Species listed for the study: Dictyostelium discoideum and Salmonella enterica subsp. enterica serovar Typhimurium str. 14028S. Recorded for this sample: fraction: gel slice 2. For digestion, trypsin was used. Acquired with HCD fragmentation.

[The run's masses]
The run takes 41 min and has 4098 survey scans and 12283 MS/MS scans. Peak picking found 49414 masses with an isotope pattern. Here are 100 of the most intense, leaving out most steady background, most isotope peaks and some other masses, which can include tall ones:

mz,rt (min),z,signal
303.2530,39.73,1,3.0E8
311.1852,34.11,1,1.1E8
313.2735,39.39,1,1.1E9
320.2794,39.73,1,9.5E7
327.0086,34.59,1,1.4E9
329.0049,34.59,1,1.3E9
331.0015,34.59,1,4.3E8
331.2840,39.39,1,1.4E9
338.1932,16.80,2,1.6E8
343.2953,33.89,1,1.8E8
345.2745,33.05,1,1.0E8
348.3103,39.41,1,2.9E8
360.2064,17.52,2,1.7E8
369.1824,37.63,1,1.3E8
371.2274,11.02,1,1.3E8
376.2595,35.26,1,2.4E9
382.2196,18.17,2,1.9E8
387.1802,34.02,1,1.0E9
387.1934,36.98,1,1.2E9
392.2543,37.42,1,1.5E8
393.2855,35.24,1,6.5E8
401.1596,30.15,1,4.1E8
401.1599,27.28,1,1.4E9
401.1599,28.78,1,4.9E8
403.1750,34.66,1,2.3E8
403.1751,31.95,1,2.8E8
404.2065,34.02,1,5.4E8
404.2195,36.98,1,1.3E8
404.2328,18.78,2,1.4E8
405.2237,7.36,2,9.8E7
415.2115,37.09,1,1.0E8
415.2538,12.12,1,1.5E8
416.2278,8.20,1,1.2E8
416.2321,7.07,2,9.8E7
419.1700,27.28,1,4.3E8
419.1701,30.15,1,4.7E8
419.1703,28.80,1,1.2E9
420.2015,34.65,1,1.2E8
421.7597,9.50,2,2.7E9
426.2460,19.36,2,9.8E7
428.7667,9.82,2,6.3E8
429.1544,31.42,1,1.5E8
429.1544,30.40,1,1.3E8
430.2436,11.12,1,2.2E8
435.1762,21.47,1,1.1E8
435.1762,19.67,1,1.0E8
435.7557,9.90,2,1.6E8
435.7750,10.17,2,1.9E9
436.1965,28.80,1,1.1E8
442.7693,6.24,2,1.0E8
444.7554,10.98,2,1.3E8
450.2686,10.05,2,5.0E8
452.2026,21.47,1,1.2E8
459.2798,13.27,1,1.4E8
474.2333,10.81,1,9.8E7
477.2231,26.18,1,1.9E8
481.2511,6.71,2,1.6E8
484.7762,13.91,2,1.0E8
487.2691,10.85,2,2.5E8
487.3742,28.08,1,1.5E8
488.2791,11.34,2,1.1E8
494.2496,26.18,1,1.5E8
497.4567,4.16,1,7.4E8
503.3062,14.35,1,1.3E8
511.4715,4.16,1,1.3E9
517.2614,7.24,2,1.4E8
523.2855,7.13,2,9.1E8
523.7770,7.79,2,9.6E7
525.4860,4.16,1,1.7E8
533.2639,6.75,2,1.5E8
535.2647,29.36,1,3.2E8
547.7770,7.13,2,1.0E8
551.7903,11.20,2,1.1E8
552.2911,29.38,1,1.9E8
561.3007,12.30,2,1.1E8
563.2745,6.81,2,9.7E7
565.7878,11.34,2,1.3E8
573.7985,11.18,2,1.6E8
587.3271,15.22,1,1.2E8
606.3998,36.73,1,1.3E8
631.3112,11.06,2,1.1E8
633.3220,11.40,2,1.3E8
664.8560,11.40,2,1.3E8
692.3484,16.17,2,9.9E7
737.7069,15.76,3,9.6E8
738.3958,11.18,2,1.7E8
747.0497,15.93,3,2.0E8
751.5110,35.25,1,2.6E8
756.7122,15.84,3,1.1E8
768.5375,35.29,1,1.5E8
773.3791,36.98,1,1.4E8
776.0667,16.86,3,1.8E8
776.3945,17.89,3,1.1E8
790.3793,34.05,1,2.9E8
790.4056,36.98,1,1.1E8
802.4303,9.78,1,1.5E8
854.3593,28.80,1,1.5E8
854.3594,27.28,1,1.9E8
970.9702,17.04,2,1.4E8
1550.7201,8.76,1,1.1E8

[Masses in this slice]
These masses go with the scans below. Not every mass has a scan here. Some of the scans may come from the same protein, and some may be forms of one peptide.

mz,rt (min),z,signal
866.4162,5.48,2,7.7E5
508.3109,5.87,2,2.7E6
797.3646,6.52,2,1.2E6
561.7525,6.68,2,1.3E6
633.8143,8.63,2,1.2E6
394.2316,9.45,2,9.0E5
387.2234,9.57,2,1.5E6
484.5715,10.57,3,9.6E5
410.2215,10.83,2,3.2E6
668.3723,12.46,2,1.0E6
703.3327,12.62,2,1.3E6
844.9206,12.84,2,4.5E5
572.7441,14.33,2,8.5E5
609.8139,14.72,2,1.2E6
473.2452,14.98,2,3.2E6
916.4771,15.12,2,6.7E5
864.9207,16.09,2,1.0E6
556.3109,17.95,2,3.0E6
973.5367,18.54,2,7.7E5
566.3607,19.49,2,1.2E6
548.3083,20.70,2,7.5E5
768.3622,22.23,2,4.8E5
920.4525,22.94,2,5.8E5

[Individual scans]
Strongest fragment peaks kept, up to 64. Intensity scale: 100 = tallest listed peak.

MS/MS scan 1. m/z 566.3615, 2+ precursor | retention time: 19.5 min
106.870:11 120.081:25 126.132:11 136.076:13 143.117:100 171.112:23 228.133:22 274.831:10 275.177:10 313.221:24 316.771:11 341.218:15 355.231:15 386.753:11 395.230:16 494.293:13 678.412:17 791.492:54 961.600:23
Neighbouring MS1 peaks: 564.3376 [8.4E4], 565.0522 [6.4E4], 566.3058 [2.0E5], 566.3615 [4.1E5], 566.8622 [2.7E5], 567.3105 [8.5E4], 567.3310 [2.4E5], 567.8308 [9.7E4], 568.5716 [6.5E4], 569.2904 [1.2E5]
Peptide candidates:
1. AVGIIAIVFTK | confident
Source protein: DOCK family protein (docB, Q55BQ8)
Explained peaks:
imm. F 120.08
a2 143.12
b2 171.11
b3 228.13
a4 313.22
b4 341.22
internal GIIA 355.23
y3 395.23
y4 494.29
y6 678.41
y7 791.49
y9 961.60

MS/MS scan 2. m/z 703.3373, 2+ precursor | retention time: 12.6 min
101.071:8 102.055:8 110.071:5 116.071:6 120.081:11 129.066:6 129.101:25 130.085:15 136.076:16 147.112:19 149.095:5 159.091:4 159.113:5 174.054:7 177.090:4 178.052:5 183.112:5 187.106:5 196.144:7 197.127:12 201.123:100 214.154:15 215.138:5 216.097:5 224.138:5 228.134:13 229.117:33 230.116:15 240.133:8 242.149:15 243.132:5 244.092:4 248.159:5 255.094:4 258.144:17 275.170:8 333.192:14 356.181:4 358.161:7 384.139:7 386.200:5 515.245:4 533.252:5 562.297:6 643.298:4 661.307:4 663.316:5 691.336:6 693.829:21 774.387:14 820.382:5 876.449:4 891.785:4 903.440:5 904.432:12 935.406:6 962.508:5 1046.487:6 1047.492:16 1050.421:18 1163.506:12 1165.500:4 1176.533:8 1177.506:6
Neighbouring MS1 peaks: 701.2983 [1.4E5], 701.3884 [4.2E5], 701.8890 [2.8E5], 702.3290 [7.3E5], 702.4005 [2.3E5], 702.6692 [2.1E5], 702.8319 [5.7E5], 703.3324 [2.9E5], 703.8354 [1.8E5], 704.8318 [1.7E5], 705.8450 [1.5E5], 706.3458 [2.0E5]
Peptide candidates:
1. QLIDDEETQWK with an M+1 precursor | confident
Source protein: DOCK family protein (docB, Q55BQ8)
Explained peaks:
a1 101.07
imm. E 102.06
y1-H2O 129.10
y1-NH3 130.09
y1 147.11
imm. W 159.09
a2 214.15
b2-H2O 224.14
b2 242.15
y2 333.19
y4 562.30
y5 691.34
precursor-H2O++ 693.83
y6 820.38
y7 935.41
y8 1050.42
y9 1163.51

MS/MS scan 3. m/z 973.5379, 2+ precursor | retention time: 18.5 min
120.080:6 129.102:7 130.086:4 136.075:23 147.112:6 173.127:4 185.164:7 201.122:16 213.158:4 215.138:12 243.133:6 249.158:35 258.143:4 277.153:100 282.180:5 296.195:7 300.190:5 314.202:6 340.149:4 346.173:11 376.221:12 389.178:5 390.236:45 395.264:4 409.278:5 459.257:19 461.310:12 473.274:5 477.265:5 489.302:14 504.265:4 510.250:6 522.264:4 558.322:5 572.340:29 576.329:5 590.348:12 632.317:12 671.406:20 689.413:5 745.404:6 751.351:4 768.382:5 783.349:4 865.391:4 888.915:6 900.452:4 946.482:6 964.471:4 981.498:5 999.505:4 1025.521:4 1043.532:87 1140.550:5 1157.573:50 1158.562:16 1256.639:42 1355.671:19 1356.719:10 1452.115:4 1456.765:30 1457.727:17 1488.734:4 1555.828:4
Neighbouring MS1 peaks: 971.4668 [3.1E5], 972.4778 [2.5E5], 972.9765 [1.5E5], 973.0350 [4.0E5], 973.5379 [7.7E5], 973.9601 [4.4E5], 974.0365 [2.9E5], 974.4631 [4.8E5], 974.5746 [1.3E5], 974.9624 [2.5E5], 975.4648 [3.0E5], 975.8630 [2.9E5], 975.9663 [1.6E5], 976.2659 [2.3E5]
Peptide candidates:
1. YLLVTVVNPSNLQEVEK with an M+1 precursor | confident
Source protein: DOCK family protein (docB, Q55BQ8)
Explained peaks:
y1-H2O 129.10
y1-NH3 130.09
imm. Y 136.08
y1 147.11
internal VT-CO 173.13
internal LV-CO 185.16
internal VT 201.12
internal LV 213.16
a2 249.16
y2-H2O 258.14
b2 277.15
internal VTV-H2O 282.18
internal VTV 300.19
b3 390.24
a4 461.31
b4 489.30
y4 504.27
y9++ 522.26
b5-H2O 572.34
b5 590.35
y5 632.32
b6-H2O 671.41
b6 689.41
y6 745.40
y8 946.48
y9-H2O 1025.52
y9 1043.53
y10-NH3 1140.55
y10 1157.57
y11 1256.64
y13 1456.77
y14 1555.83

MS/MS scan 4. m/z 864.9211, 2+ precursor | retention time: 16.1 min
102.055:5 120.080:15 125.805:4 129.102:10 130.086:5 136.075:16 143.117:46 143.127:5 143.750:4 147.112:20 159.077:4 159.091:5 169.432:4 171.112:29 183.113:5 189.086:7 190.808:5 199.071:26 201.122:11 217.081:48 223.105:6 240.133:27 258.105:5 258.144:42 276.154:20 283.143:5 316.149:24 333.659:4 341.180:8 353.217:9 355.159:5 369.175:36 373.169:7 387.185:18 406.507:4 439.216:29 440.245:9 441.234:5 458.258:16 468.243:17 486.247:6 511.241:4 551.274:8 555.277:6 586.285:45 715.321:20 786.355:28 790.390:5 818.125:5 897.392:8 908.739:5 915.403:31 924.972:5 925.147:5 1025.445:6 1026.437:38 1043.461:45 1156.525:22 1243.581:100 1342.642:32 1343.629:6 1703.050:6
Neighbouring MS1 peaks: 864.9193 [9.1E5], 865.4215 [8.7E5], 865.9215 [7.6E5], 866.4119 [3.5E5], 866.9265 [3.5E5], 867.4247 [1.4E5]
Peptide candidates:
1. GLSEVSIQEAEFYEK | confident
Source protein: DOCK family protein (docB, Q55BQ8)
Explained peaks:
imm. E 102.06
imm. F 120.08
y1-H2O 129.10
y1-NH3 130.09
imm. Y 136.08
a2 143.12
y1 147.11
b2 171.11
internal LS-H2O 183.11
internal SE-CO 189.09
internal SE-H2O 199.07
internal LS 201.12
internal SE 217.08
b3-H2O 240.13
internal QE 258.11
b3 258.14
y2 276.15
internal SEV 316.15
b4-H2O 369.18
b4 387.19
y3 439.22
a5 458.26
b5-H2O 468.24
b5 486.25
b6-H2O 555.28
y4 586.29
y5 715.32
y6 786.36
y7-H2O 897.39
y7 915.40
y8-H2O 1025.45
y8-NH3 1026.44
y8 1043.46
y10 1243.58
y11 1342.64

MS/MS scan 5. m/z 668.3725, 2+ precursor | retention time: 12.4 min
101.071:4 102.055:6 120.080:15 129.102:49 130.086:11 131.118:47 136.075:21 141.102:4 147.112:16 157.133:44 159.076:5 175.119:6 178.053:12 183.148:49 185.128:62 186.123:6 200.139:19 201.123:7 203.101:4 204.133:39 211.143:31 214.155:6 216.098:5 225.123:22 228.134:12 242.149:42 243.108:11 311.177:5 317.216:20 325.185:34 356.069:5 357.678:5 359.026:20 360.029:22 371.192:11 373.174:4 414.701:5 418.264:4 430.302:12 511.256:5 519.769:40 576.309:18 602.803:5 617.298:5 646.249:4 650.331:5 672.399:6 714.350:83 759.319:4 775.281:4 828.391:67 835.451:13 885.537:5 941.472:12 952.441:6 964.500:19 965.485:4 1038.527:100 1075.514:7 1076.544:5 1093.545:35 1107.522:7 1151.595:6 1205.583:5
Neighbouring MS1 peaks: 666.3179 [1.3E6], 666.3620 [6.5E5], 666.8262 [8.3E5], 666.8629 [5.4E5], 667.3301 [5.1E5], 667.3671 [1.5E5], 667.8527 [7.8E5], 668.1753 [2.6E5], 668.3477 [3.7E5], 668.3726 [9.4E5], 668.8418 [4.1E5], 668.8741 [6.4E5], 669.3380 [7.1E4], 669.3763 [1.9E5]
Peptide candidates:
1. AILPINPAENQR | confident
Source protein: Clustered mitochondria protein homolog (clua, O15818)
Explained peaks:
imm. Q 101.07
imm. E 102.06
a2 157.13
y1 175.12
b2 185.13
internal PIN 325.19
y6++ 357.68
y7++ 414.70
y9-NH3++ 511.26
y9++ 519.77
y10++ 576.31
y5 617.30
y6 714.35
y7 828.39
y8 941.47
y9 1038.53

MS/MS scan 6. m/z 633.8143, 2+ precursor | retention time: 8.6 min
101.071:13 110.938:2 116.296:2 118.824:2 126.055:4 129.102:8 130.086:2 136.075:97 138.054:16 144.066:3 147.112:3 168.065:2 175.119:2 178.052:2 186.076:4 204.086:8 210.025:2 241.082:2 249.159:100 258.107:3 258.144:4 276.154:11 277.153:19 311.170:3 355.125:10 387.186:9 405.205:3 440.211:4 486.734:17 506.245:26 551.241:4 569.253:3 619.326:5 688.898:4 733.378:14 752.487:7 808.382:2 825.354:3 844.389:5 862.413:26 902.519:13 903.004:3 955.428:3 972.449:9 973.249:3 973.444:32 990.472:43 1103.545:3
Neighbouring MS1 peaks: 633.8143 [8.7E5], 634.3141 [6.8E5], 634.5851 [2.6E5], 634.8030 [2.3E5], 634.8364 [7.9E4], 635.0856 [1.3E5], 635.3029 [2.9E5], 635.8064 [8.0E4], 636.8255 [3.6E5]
Peptide candidates:
1. YIQENLTEEK | confident
Source protein: DOCK family protein (docB, Q55BQ8)
Explained peaks:
imm. Q 101.07
y1-H2O 129.10
y1-NH3 130.09
imm. Y 136.08
y1 147.11
a2 249.16
internal QE 258.11
y2-H2O 258.14
y2 276.15
b2 277.15
y3-H2O 387.19
y8-H2O++ 486.73
y4 506.25
y5 619.33
y6 733.38
y7 862.41
y8-H2O 972.45
y8 990.47
y9 1103.55

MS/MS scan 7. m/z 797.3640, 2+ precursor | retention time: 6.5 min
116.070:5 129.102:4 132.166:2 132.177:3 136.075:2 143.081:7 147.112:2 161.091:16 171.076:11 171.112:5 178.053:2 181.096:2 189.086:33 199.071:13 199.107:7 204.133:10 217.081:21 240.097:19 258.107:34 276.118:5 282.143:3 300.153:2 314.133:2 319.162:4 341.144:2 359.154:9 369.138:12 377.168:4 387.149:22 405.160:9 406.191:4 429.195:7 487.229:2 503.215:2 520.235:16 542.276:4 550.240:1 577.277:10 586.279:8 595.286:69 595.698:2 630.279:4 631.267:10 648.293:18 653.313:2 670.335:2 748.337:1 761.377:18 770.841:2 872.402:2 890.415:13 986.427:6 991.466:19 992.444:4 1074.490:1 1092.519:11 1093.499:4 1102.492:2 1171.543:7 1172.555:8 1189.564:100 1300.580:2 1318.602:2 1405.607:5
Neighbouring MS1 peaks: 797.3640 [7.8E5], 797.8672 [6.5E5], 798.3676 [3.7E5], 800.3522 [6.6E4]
Peptide candidates:
1. STSEPTTEIQNSDGK | confident
Source protein: DOCK family protein (docB, Q55BQ8)
Explained peaks:
y1-H2O 129.10
y1 147.11
a2 161.09
b2-H2O 171.08
internal PT-CO 171.11
internal PT-H2O 181.10
b2 189.09
internal SE-H2O 199.07
internal PT 199.11
y2 204.13
internal SE 217.08
b3-H2O 258.11
b3 276.12
internal PTT-H2O 282.14
internal PTT 300.15
internal SEP 314.13
y3 319.16
a4 377.17
b4-H2O 387.15
b4 405.16
y4 406.19
internal EPTT 429.20
y9-H2O++ 487.23
y5 520.24
y11-H2O++ 586.28
y11++ 595.29
y6-H2O 630.28
y6-NH3 631.27
y6 648.29
internal PTTEIQ 670.34
y7 761.38
y8-H2O 872.40
y8 890.42
y9 991.47
b10 1074.49
y10 1092.52
y11 1189.56
y12 1318.60

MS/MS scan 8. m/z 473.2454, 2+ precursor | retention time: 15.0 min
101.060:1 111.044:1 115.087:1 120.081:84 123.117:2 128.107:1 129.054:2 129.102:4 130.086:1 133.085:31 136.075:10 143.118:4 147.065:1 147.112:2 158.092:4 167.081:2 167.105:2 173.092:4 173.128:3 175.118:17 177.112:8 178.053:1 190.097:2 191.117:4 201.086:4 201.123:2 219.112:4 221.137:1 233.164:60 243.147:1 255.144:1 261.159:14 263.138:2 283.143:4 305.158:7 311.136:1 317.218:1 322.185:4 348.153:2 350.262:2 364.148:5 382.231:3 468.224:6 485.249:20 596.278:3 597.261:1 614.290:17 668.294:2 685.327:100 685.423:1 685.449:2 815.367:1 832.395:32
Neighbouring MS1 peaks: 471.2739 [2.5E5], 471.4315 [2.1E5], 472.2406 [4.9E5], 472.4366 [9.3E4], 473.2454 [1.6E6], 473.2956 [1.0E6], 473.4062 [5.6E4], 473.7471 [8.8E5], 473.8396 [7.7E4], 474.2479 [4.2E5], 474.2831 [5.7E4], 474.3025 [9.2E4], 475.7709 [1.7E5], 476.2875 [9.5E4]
Peptide candidates:
1. LFAEYFR | confident
Source protein: DOCK family protein (docB, Q55BQ8)
Explained peaks:
imm. F 120.08
imm. Y 136.08
y1-NH3 158.09
internal AE-CO 173.09
y1 175.12
internal FA-CO 191.12
internal AE 201.09
internal FA 219.11
a2 233.16
b2-H2O 243.15
b2 261.16
internal YF-CO 283.14
y2-NH3 305.16
internal YF 311.14
y2 322.19
internal FAE 348.15
internal AEY 364.15
y3-NH3 468.22
y3 485.25
y4-H2O 596.28
y4-NH3 597.26
y4 614.29
y5-NH3 668.29
y5 685.33
y6-NH3 815.37
y6 832.40

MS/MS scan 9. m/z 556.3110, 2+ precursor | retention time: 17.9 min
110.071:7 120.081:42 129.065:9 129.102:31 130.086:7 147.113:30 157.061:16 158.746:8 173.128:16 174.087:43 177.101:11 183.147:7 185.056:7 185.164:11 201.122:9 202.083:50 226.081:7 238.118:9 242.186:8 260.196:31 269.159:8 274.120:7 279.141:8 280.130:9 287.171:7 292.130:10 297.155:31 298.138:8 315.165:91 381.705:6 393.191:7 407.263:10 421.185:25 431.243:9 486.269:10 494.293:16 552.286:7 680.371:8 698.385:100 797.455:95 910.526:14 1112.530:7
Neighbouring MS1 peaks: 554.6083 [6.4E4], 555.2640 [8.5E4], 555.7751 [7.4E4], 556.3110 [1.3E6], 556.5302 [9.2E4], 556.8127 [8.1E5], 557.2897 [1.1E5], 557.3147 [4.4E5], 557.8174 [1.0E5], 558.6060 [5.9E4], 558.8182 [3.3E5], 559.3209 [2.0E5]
Peptide candidates:
1. NSLVGFSFLK | confident
Source protein: DOCK family protein (docB, Q55BQ8)
Explained peaks:
imm. F 120.08
y1-H2O 129.10
y1-NH3 130.09
y1 147.11
internal SL-CO 173.13
a2 174.09
b2-NH3 185.06
internal SL 201.12
b2 202.08
y2-H2O 242.19
y2 260.20
a3 287.17
internal GFS 292.13
b3-H2O 297.16
b3-NH3 298.14
b3 315.17
y3 407.26
y4 494.29
y6-H2O 680.37
y6 698.39
y7 797.46
y8 910.53

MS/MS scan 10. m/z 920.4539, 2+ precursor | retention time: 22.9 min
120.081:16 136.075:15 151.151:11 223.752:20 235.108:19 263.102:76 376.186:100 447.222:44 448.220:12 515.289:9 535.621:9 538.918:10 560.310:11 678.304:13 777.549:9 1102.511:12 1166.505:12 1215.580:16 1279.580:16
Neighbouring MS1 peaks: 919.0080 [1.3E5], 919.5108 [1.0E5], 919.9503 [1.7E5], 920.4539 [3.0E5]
Peptide candidates:
1. DFLALLNNLM(ox)SNSNEK with an M+1 precursor | probable
Source protein: DOCK family protein (docB, Q55BQ8)
Explained peaks:
imm. F 120.08
a2 235.11
b2 263.10
b3 376.19
b4 447.22
b5 560.31
y6 678.30
y10-CH4SO 1102.51
y10 1166.51
y11 1279.58

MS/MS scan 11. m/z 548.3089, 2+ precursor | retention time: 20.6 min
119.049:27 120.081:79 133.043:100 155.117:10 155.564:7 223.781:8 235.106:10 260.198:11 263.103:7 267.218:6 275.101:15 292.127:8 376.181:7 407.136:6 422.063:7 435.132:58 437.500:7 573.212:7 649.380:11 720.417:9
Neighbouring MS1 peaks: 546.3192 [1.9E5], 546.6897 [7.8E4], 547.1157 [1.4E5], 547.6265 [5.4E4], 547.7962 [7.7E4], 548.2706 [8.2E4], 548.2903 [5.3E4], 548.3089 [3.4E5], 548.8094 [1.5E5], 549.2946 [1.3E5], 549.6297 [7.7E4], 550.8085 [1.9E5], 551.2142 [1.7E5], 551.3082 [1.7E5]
Peptide candidates:
1. FDLALEFLK | probable
Source protein: Clustered mitochondria protein homolog (clua, O15818)
Explained peaks:
imm. F 120.08
a2 235.11
y2 260.20
b2 263.10
b3 376.18
y5 649.38
y6 720.42

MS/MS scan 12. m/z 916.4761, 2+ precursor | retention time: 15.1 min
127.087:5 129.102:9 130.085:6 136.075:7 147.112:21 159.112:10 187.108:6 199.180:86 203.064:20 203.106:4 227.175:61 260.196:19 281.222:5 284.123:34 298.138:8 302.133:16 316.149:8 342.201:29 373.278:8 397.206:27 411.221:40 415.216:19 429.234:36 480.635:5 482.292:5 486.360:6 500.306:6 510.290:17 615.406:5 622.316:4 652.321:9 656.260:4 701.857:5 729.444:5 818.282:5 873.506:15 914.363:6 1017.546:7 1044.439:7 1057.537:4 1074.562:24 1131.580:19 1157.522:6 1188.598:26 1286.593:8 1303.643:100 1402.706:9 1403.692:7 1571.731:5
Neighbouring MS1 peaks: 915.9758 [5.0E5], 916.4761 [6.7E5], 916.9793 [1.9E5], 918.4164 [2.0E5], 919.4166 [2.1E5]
Peptide candidates:
1. LIDSVN(deam)GGGGSGSNELLIK with an M+1 precursor | probable
Source protein: DOCK family protein (docB, Q55BQ8)
Explained peaks:
y1-H2O 129.10
y1-NH3 130.09
y1 147.11
internal SV-CO 159.11
internal SV 187.11
a2 199.18
internal DS 203.06
b2 227.18
y2 260.20
internal DSV-H2O 284.12
internal IDS-H2O 298.14
internal DSV 302.13
internal IDS 316.15
b3 342.20
y3 373.28
b4-H2O 411.22
internal IDSV 415.22
b4 429.23
y4 486.36
b5-H2O 510.29
y5 615.41
y14++ 652.32
y15++ 701.86
y6 729.44
y8 873.51
y10 1017.55
y11-NH3 1057.54
y11 1074.56
y12 1131.58
y13 1188.60
y14-NH3 1286.59
y14 1303.64
y15 1402.71
b17 1571.73

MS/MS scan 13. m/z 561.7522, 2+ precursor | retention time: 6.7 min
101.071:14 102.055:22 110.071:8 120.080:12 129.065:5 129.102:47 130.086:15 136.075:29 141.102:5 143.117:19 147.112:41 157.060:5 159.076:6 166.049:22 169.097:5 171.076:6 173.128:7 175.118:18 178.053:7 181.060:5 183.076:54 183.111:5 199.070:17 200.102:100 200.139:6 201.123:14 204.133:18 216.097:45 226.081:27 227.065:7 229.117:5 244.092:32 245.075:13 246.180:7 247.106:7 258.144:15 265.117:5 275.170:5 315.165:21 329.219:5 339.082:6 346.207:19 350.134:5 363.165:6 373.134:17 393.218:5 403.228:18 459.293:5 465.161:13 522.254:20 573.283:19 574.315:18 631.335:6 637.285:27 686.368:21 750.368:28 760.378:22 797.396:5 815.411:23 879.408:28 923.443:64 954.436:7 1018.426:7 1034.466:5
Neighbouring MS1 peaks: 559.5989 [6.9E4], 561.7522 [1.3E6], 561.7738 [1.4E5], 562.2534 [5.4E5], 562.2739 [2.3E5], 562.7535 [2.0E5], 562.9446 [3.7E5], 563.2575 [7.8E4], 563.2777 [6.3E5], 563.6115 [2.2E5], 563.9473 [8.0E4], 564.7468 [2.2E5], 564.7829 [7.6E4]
Peptide candidates:
1. NEELDEM(ox)VK | confident
Source protein: DOCK family protein (docB, Q55BQ8)
Explained peaks:
imm. E 102.06
y1-H2O 129.10
y1-NH3 130.09
y1 147.11
a2 216.10
b2-H2O 226.08
b2-NH3 227.07
b2 244.09
y2 246.18
y3-CH4SO 329.22
b3 373.13
y3 393.22
y4 522.25
y5-CH4SO 573.28
y5 637.29
y6-CH4SO 686.37
y6 750.37
y7-CH4SO 815.41
y7 879.41

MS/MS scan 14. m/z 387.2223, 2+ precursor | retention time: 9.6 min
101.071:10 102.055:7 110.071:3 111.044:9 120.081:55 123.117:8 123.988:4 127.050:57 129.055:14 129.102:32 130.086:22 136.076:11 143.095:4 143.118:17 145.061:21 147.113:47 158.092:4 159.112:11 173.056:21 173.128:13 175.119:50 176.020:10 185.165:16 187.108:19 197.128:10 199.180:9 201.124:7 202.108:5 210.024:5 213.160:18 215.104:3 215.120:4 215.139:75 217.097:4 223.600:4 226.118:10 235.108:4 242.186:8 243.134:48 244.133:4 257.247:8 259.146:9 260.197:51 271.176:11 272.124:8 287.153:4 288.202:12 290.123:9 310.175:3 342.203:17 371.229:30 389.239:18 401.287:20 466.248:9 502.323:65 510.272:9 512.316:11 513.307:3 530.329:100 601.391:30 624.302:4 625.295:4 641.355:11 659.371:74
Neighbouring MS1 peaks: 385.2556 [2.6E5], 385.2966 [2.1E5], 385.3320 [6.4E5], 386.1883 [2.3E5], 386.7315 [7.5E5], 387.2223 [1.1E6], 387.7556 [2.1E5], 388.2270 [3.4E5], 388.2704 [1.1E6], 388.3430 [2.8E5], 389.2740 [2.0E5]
Peptide candidates:
1. GDVLEIK | probable
Source protein: DOCK family protein (docB, Q55BQ8)
Explained peaks:
imm. E 102.06
y1-H2O 129.10
y1-NH3 130.09
a2 145.06
y1 147.11
b2 173.06
y2-H2O 242.19
y2 260.20
b3 272.12
internal VLE 342.20
y3-H2O 371.23
y3 389.24
y4 502.32
y5 601.39

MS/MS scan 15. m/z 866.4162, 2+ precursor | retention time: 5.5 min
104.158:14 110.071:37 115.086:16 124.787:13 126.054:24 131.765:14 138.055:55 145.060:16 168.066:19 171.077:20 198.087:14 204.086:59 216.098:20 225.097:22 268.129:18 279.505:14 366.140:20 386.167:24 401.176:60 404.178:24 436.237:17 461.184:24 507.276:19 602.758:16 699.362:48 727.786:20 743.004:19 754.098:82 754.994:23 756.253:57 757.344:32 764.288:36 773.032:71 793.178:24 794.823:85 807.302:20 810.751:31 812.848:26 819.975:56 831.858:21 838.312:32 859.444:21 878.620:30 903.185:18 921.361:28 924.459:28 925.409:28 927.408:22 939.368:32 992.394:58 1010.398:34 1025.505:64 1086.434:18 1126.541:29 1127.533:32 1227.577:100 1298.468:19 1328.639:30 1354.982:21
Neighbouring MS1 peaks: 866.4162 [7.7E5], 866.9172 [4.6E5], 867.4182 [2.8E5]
Peptide candidates:
1. STNTTTTTNTTTATTSK | probable
Source protein: Clustered mitochondria protein homolog (clua, O15818)
Explained peaks:
b2-H2O 171.08
b4-H2O 386.17
b4 404.18
y4 436.24
y5 507.28
y9 924.46
y10 1025.51
y11 1126.54
y13 1328.64

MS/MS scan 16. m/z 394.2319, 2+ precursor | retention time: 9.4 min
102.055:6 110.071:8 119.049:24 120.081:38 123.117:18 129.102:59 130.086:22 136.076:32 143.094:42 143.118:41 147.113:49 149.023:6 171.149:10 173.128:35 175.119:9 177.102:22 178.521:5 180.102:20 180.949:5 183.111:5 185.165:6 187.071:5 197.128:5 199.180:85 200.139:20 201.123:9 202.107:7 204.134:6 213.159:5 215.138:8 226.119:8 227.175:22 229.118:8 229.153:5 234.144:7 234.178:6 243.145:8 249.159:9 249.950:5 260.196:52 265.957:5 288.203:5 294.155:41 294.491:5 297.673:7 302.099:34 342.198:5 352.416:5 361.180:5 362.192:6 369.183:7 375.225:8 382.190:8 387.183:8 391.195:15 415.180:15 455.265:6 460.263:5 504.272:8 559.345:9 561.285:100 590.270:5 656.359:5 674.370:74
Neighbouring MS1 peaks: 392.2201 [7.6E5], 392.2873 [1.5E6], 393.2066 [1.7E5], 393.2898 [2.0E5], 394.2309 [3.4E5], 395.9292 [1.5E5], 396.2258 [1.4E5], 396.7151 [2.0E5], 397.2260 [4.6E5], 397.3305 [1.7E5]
Peptide candidates:
1. ILGEDLK | probable
Source protein: RNaseL inhibitor-like protein (abcE1, Q8T8P2)
Explained peaks:
imm. E 102.06
y1-H2O 129.10
y1-NH3 130.09
y1 147.11
a2 199.18
b2 227.18
y2 260.20
internal GED 302.10
y3 375.23
internal LGED 415.18
y4 504.27
y5 561.29
y6-H2O 656.36
y6 674.37

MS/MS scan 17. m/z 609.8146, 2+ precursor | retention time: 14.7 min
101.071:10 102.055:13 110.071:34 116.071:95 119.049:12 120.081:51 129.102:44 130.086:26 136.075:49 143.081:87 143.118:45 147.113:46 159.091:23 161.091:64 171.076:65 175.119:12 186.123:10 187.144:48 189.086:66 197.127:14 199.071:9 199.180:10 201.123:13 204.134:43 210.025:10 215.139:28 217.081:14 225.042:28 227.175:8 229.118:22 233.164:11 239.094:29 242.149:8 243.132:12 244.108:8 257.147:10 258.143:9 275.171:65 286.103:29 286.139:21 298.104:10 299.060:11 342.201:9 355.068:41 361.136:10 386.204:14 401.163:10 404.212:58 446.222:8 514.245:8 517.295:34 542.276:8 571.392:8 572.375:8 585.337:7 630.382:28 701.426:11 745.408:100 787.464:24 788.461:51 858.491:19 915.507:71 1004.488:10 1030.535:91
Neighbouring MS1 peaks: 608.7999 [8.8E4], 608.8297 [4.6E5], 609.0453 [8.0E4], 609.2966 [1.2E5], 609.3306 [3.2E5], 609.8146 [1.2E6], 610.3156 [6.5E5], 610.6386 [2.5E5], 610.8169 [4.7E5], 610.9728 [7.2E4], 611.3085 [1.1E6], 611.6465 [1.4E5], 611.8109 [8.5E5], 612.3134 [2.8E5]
Peptide candidates:
1. STDGLDLLEAGK | confident
Source protein: Clustered mitochondria protein homolog (clua, O15818)
Explained peaks:
imm. E 102.06
y1-H2O 129.10
y1-NH3 130.09
y1 147.11
a2 161.09
b2-H2O 171.08
y2-H2O 186.12
b2 189.09
internal TD-H2O 199.07
internal LL-CO 199.18
internal LD-CO 201.12
y2 204.13
internal LE-CO 215.14
internal TD 217.08
internal LL 227.18
internal LD 229.12
internal LE 243.13
y3-NH3 258.14
y3 275.17
b3-H2O 286.10
internal DGL 286.14
internal LDL 342.20
b4 361.14
y4-H2O 386.20
internal DGLD 401.16
y4 404.21
y5 517.30
y6 630.38
y7 745.41
y8 858.49
y9 915.51
y10 1030.54

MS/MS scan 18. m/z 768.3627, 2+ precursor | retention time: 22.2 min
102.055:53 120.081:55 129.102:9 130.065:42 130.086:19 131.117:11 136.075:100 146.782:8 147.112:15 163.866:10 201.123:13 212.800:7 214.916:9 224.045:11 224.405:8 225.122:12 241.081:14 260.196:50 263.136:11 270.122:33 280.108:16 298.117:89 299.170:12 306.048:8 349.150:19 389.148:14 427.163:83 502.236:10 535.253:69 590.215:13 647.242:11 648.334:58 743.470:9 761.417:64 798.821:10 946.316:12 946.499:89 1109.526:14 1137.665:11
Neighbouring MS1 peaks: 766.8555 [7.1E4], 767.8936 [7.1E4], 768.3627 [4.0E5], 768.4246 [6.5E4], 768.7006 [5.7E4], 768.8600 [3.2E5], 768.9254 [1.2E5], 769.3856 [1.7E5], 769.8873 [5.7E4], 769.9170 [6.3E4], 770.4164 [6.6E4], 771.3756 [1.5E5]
Peptide candidates:
1. (pyro)-QWEYGQIIC(cam)DIK | confident
Source protein: DOCK family protein (docB, Q55BQ8)
Explained peaks:
imm. E 102.06
y1-H2O 129.10
y1-NH3 130.09
imm. Y 136.08
y1 147.11
y2 260.20
a2 270.12
b2-H2O 280.11
b2 298.12
internal GQI 299.17
internal YGQ 349.15
internal IC(cam)D 389.15
b3 427.16
y4 535.25
b4 590.22
b5 647.24
y5 648.33
y6 761.42
y8 946.50

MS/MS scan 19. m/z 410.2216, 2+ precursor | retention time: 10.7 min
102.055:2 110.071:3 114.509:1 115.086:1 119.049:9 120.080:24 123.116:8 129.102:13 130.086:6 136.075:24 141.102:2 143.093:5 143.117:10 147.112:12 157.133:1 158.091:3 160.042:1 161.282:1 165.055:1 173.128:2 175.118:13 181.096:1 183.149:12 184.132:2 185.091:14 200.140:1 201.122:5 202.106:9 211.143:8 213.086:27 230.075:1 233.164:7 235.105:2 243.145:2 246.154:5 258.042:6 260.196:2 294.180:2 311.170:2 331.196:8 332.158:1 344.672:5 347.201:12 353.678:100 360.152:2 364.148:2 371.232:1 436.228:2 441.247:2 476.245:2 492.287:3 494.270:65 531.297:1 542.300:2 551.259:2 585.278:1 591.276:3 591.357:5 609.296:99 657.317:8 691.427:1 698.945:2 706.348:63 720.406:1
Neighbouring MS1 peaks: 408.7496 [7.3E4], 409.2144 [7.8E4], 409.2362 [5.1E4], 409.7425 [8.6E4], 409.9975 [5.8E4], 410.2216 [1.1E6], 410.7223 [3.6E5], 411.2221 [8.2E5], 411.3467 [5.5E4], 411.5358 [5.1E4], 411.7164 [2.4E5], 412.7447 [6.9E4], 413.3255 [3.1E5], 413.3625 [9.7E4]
Peptide candidates:
1. LPDFTAR | confident
Source protein: DOCK family protein (docB, Q55BQ8)
Explained peaks:
imm. F 120.08
y1-NH3 158.09
y1 175.12
a2 183.15
internal PD-CO 185.09
b2 211.14
internal PD 213.09
y2 246.15
y6-H2O++ 344.67
y3 347.20
y6++ 353.68
internal PDF 360.15
internal DFT 364.15
y4 494.27
y5 609.30
y6 706.35

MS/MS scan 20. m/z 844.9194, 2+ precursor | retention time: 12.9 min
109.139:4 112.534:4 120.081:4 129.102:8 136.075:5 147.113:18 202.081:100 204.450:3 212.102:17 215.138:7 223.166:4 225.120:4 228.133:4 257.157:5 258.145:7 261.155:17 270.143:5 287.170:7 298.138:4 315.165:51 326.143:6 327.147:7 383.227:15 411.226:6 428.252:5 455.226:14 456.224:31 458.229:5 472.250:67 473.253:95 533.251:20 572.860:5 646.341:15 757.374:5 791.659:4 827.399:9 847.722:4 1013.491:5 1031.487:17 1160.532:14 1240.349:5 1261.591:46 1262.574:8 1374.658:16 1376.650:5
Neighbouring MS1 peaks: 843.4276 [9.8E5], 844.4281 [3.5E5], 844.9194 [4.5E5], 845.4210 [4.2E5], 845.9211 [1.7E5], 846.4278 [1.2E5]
Peptide candidates:
1. SNILTEEQQLEEQK | confident
Source protein: Clustered mitochondria protein homolog (clua, O15818)
Explained peaks:
y1-H2O 129.10
y1 147.11
b2 202.08
internal LT 215.14
internal NI 228.13
y2-H2O 257.16
y2-NH3 258.15
a3 287.17
b3-NH3 298.14
b3 315.17
b4-NH3 411.23
b4 428.25
y4 533.25
y5 646.34
y6-NH3 757.37
y8-H2O 1013.49
y8 1031.49
y9 1160.53
y10 1261.59
y11 1374.66

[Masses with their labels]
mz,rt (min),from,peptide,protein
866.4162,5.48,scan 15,STNTTTTTNTTTATTSK,clua
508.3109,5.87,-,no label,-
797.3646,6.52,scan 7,STSEPTTEIQNSDGK,docB
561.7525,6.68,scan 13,NEELDEM(ox)VK,docB
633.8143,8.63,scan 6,YIQENLTEEK,docB
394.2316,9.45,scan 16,ILGEDLK,abcE1
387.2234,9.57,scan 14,GDVLEIK,docB
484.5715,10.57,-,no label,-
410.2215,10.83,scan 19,LPDFTAR,docB
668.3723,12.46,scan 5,AILPINPAENQR,clua
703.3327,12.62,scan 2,QLIDDEETQWK with an M+1 precursor,docB
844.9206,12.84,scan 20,SNILTEEQQLEEQK,clua
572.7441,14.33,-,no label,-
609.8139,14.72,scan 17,STDGLDLLEAGK,clua
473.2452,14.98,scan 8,LFAEYFR,docB
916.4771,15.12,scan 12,LIDSVN(deam)GGGGSGSNELLIK with an M+1 precursor,docB
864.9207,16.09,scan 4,GLSEVSIQEAEFYEK,docB
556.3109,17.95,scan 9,NSLVGFSFLK,docB
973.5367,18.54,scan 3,YLLVTVVNPSNLQEVEK with an M+1 precursor,docB
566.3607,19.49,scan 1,AVGIIAIVFTK,docB
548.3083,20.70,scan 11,FDLALEFLK,clua
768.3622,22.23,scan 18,(pyro)-QWEYGQIIC(cam)DIK,docB
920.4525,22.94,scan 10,DFLALLNNLM(ox)SNSNEK with an M+1 precursor,docB

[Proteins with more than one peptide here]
- Scans 1, 2, 3, 4, 6, 7, 8, 9, 10, 12, 13, 14, 18 and 19: 14 peptides of DOCK family protein (docB, Q55BQ8). These scans cover residues 340-346, 674-685, 991-1000, 1274-1284, 1289-1304, 1420-1430, 1493-1502, 1698-1716, 1867-1881, 1888-1894, 1921-1927, 1940-1971 and 2064-2072 of its 2176 residues.
- Scans 5, 11, 15, 17 and 20: 5 peptides of Clustered mitochondria protein homolog (clua, O15818). These scans cover residues 159-172, 454-465, 952-963, 1097-1105 and 1248-1264 of its 1320 residues.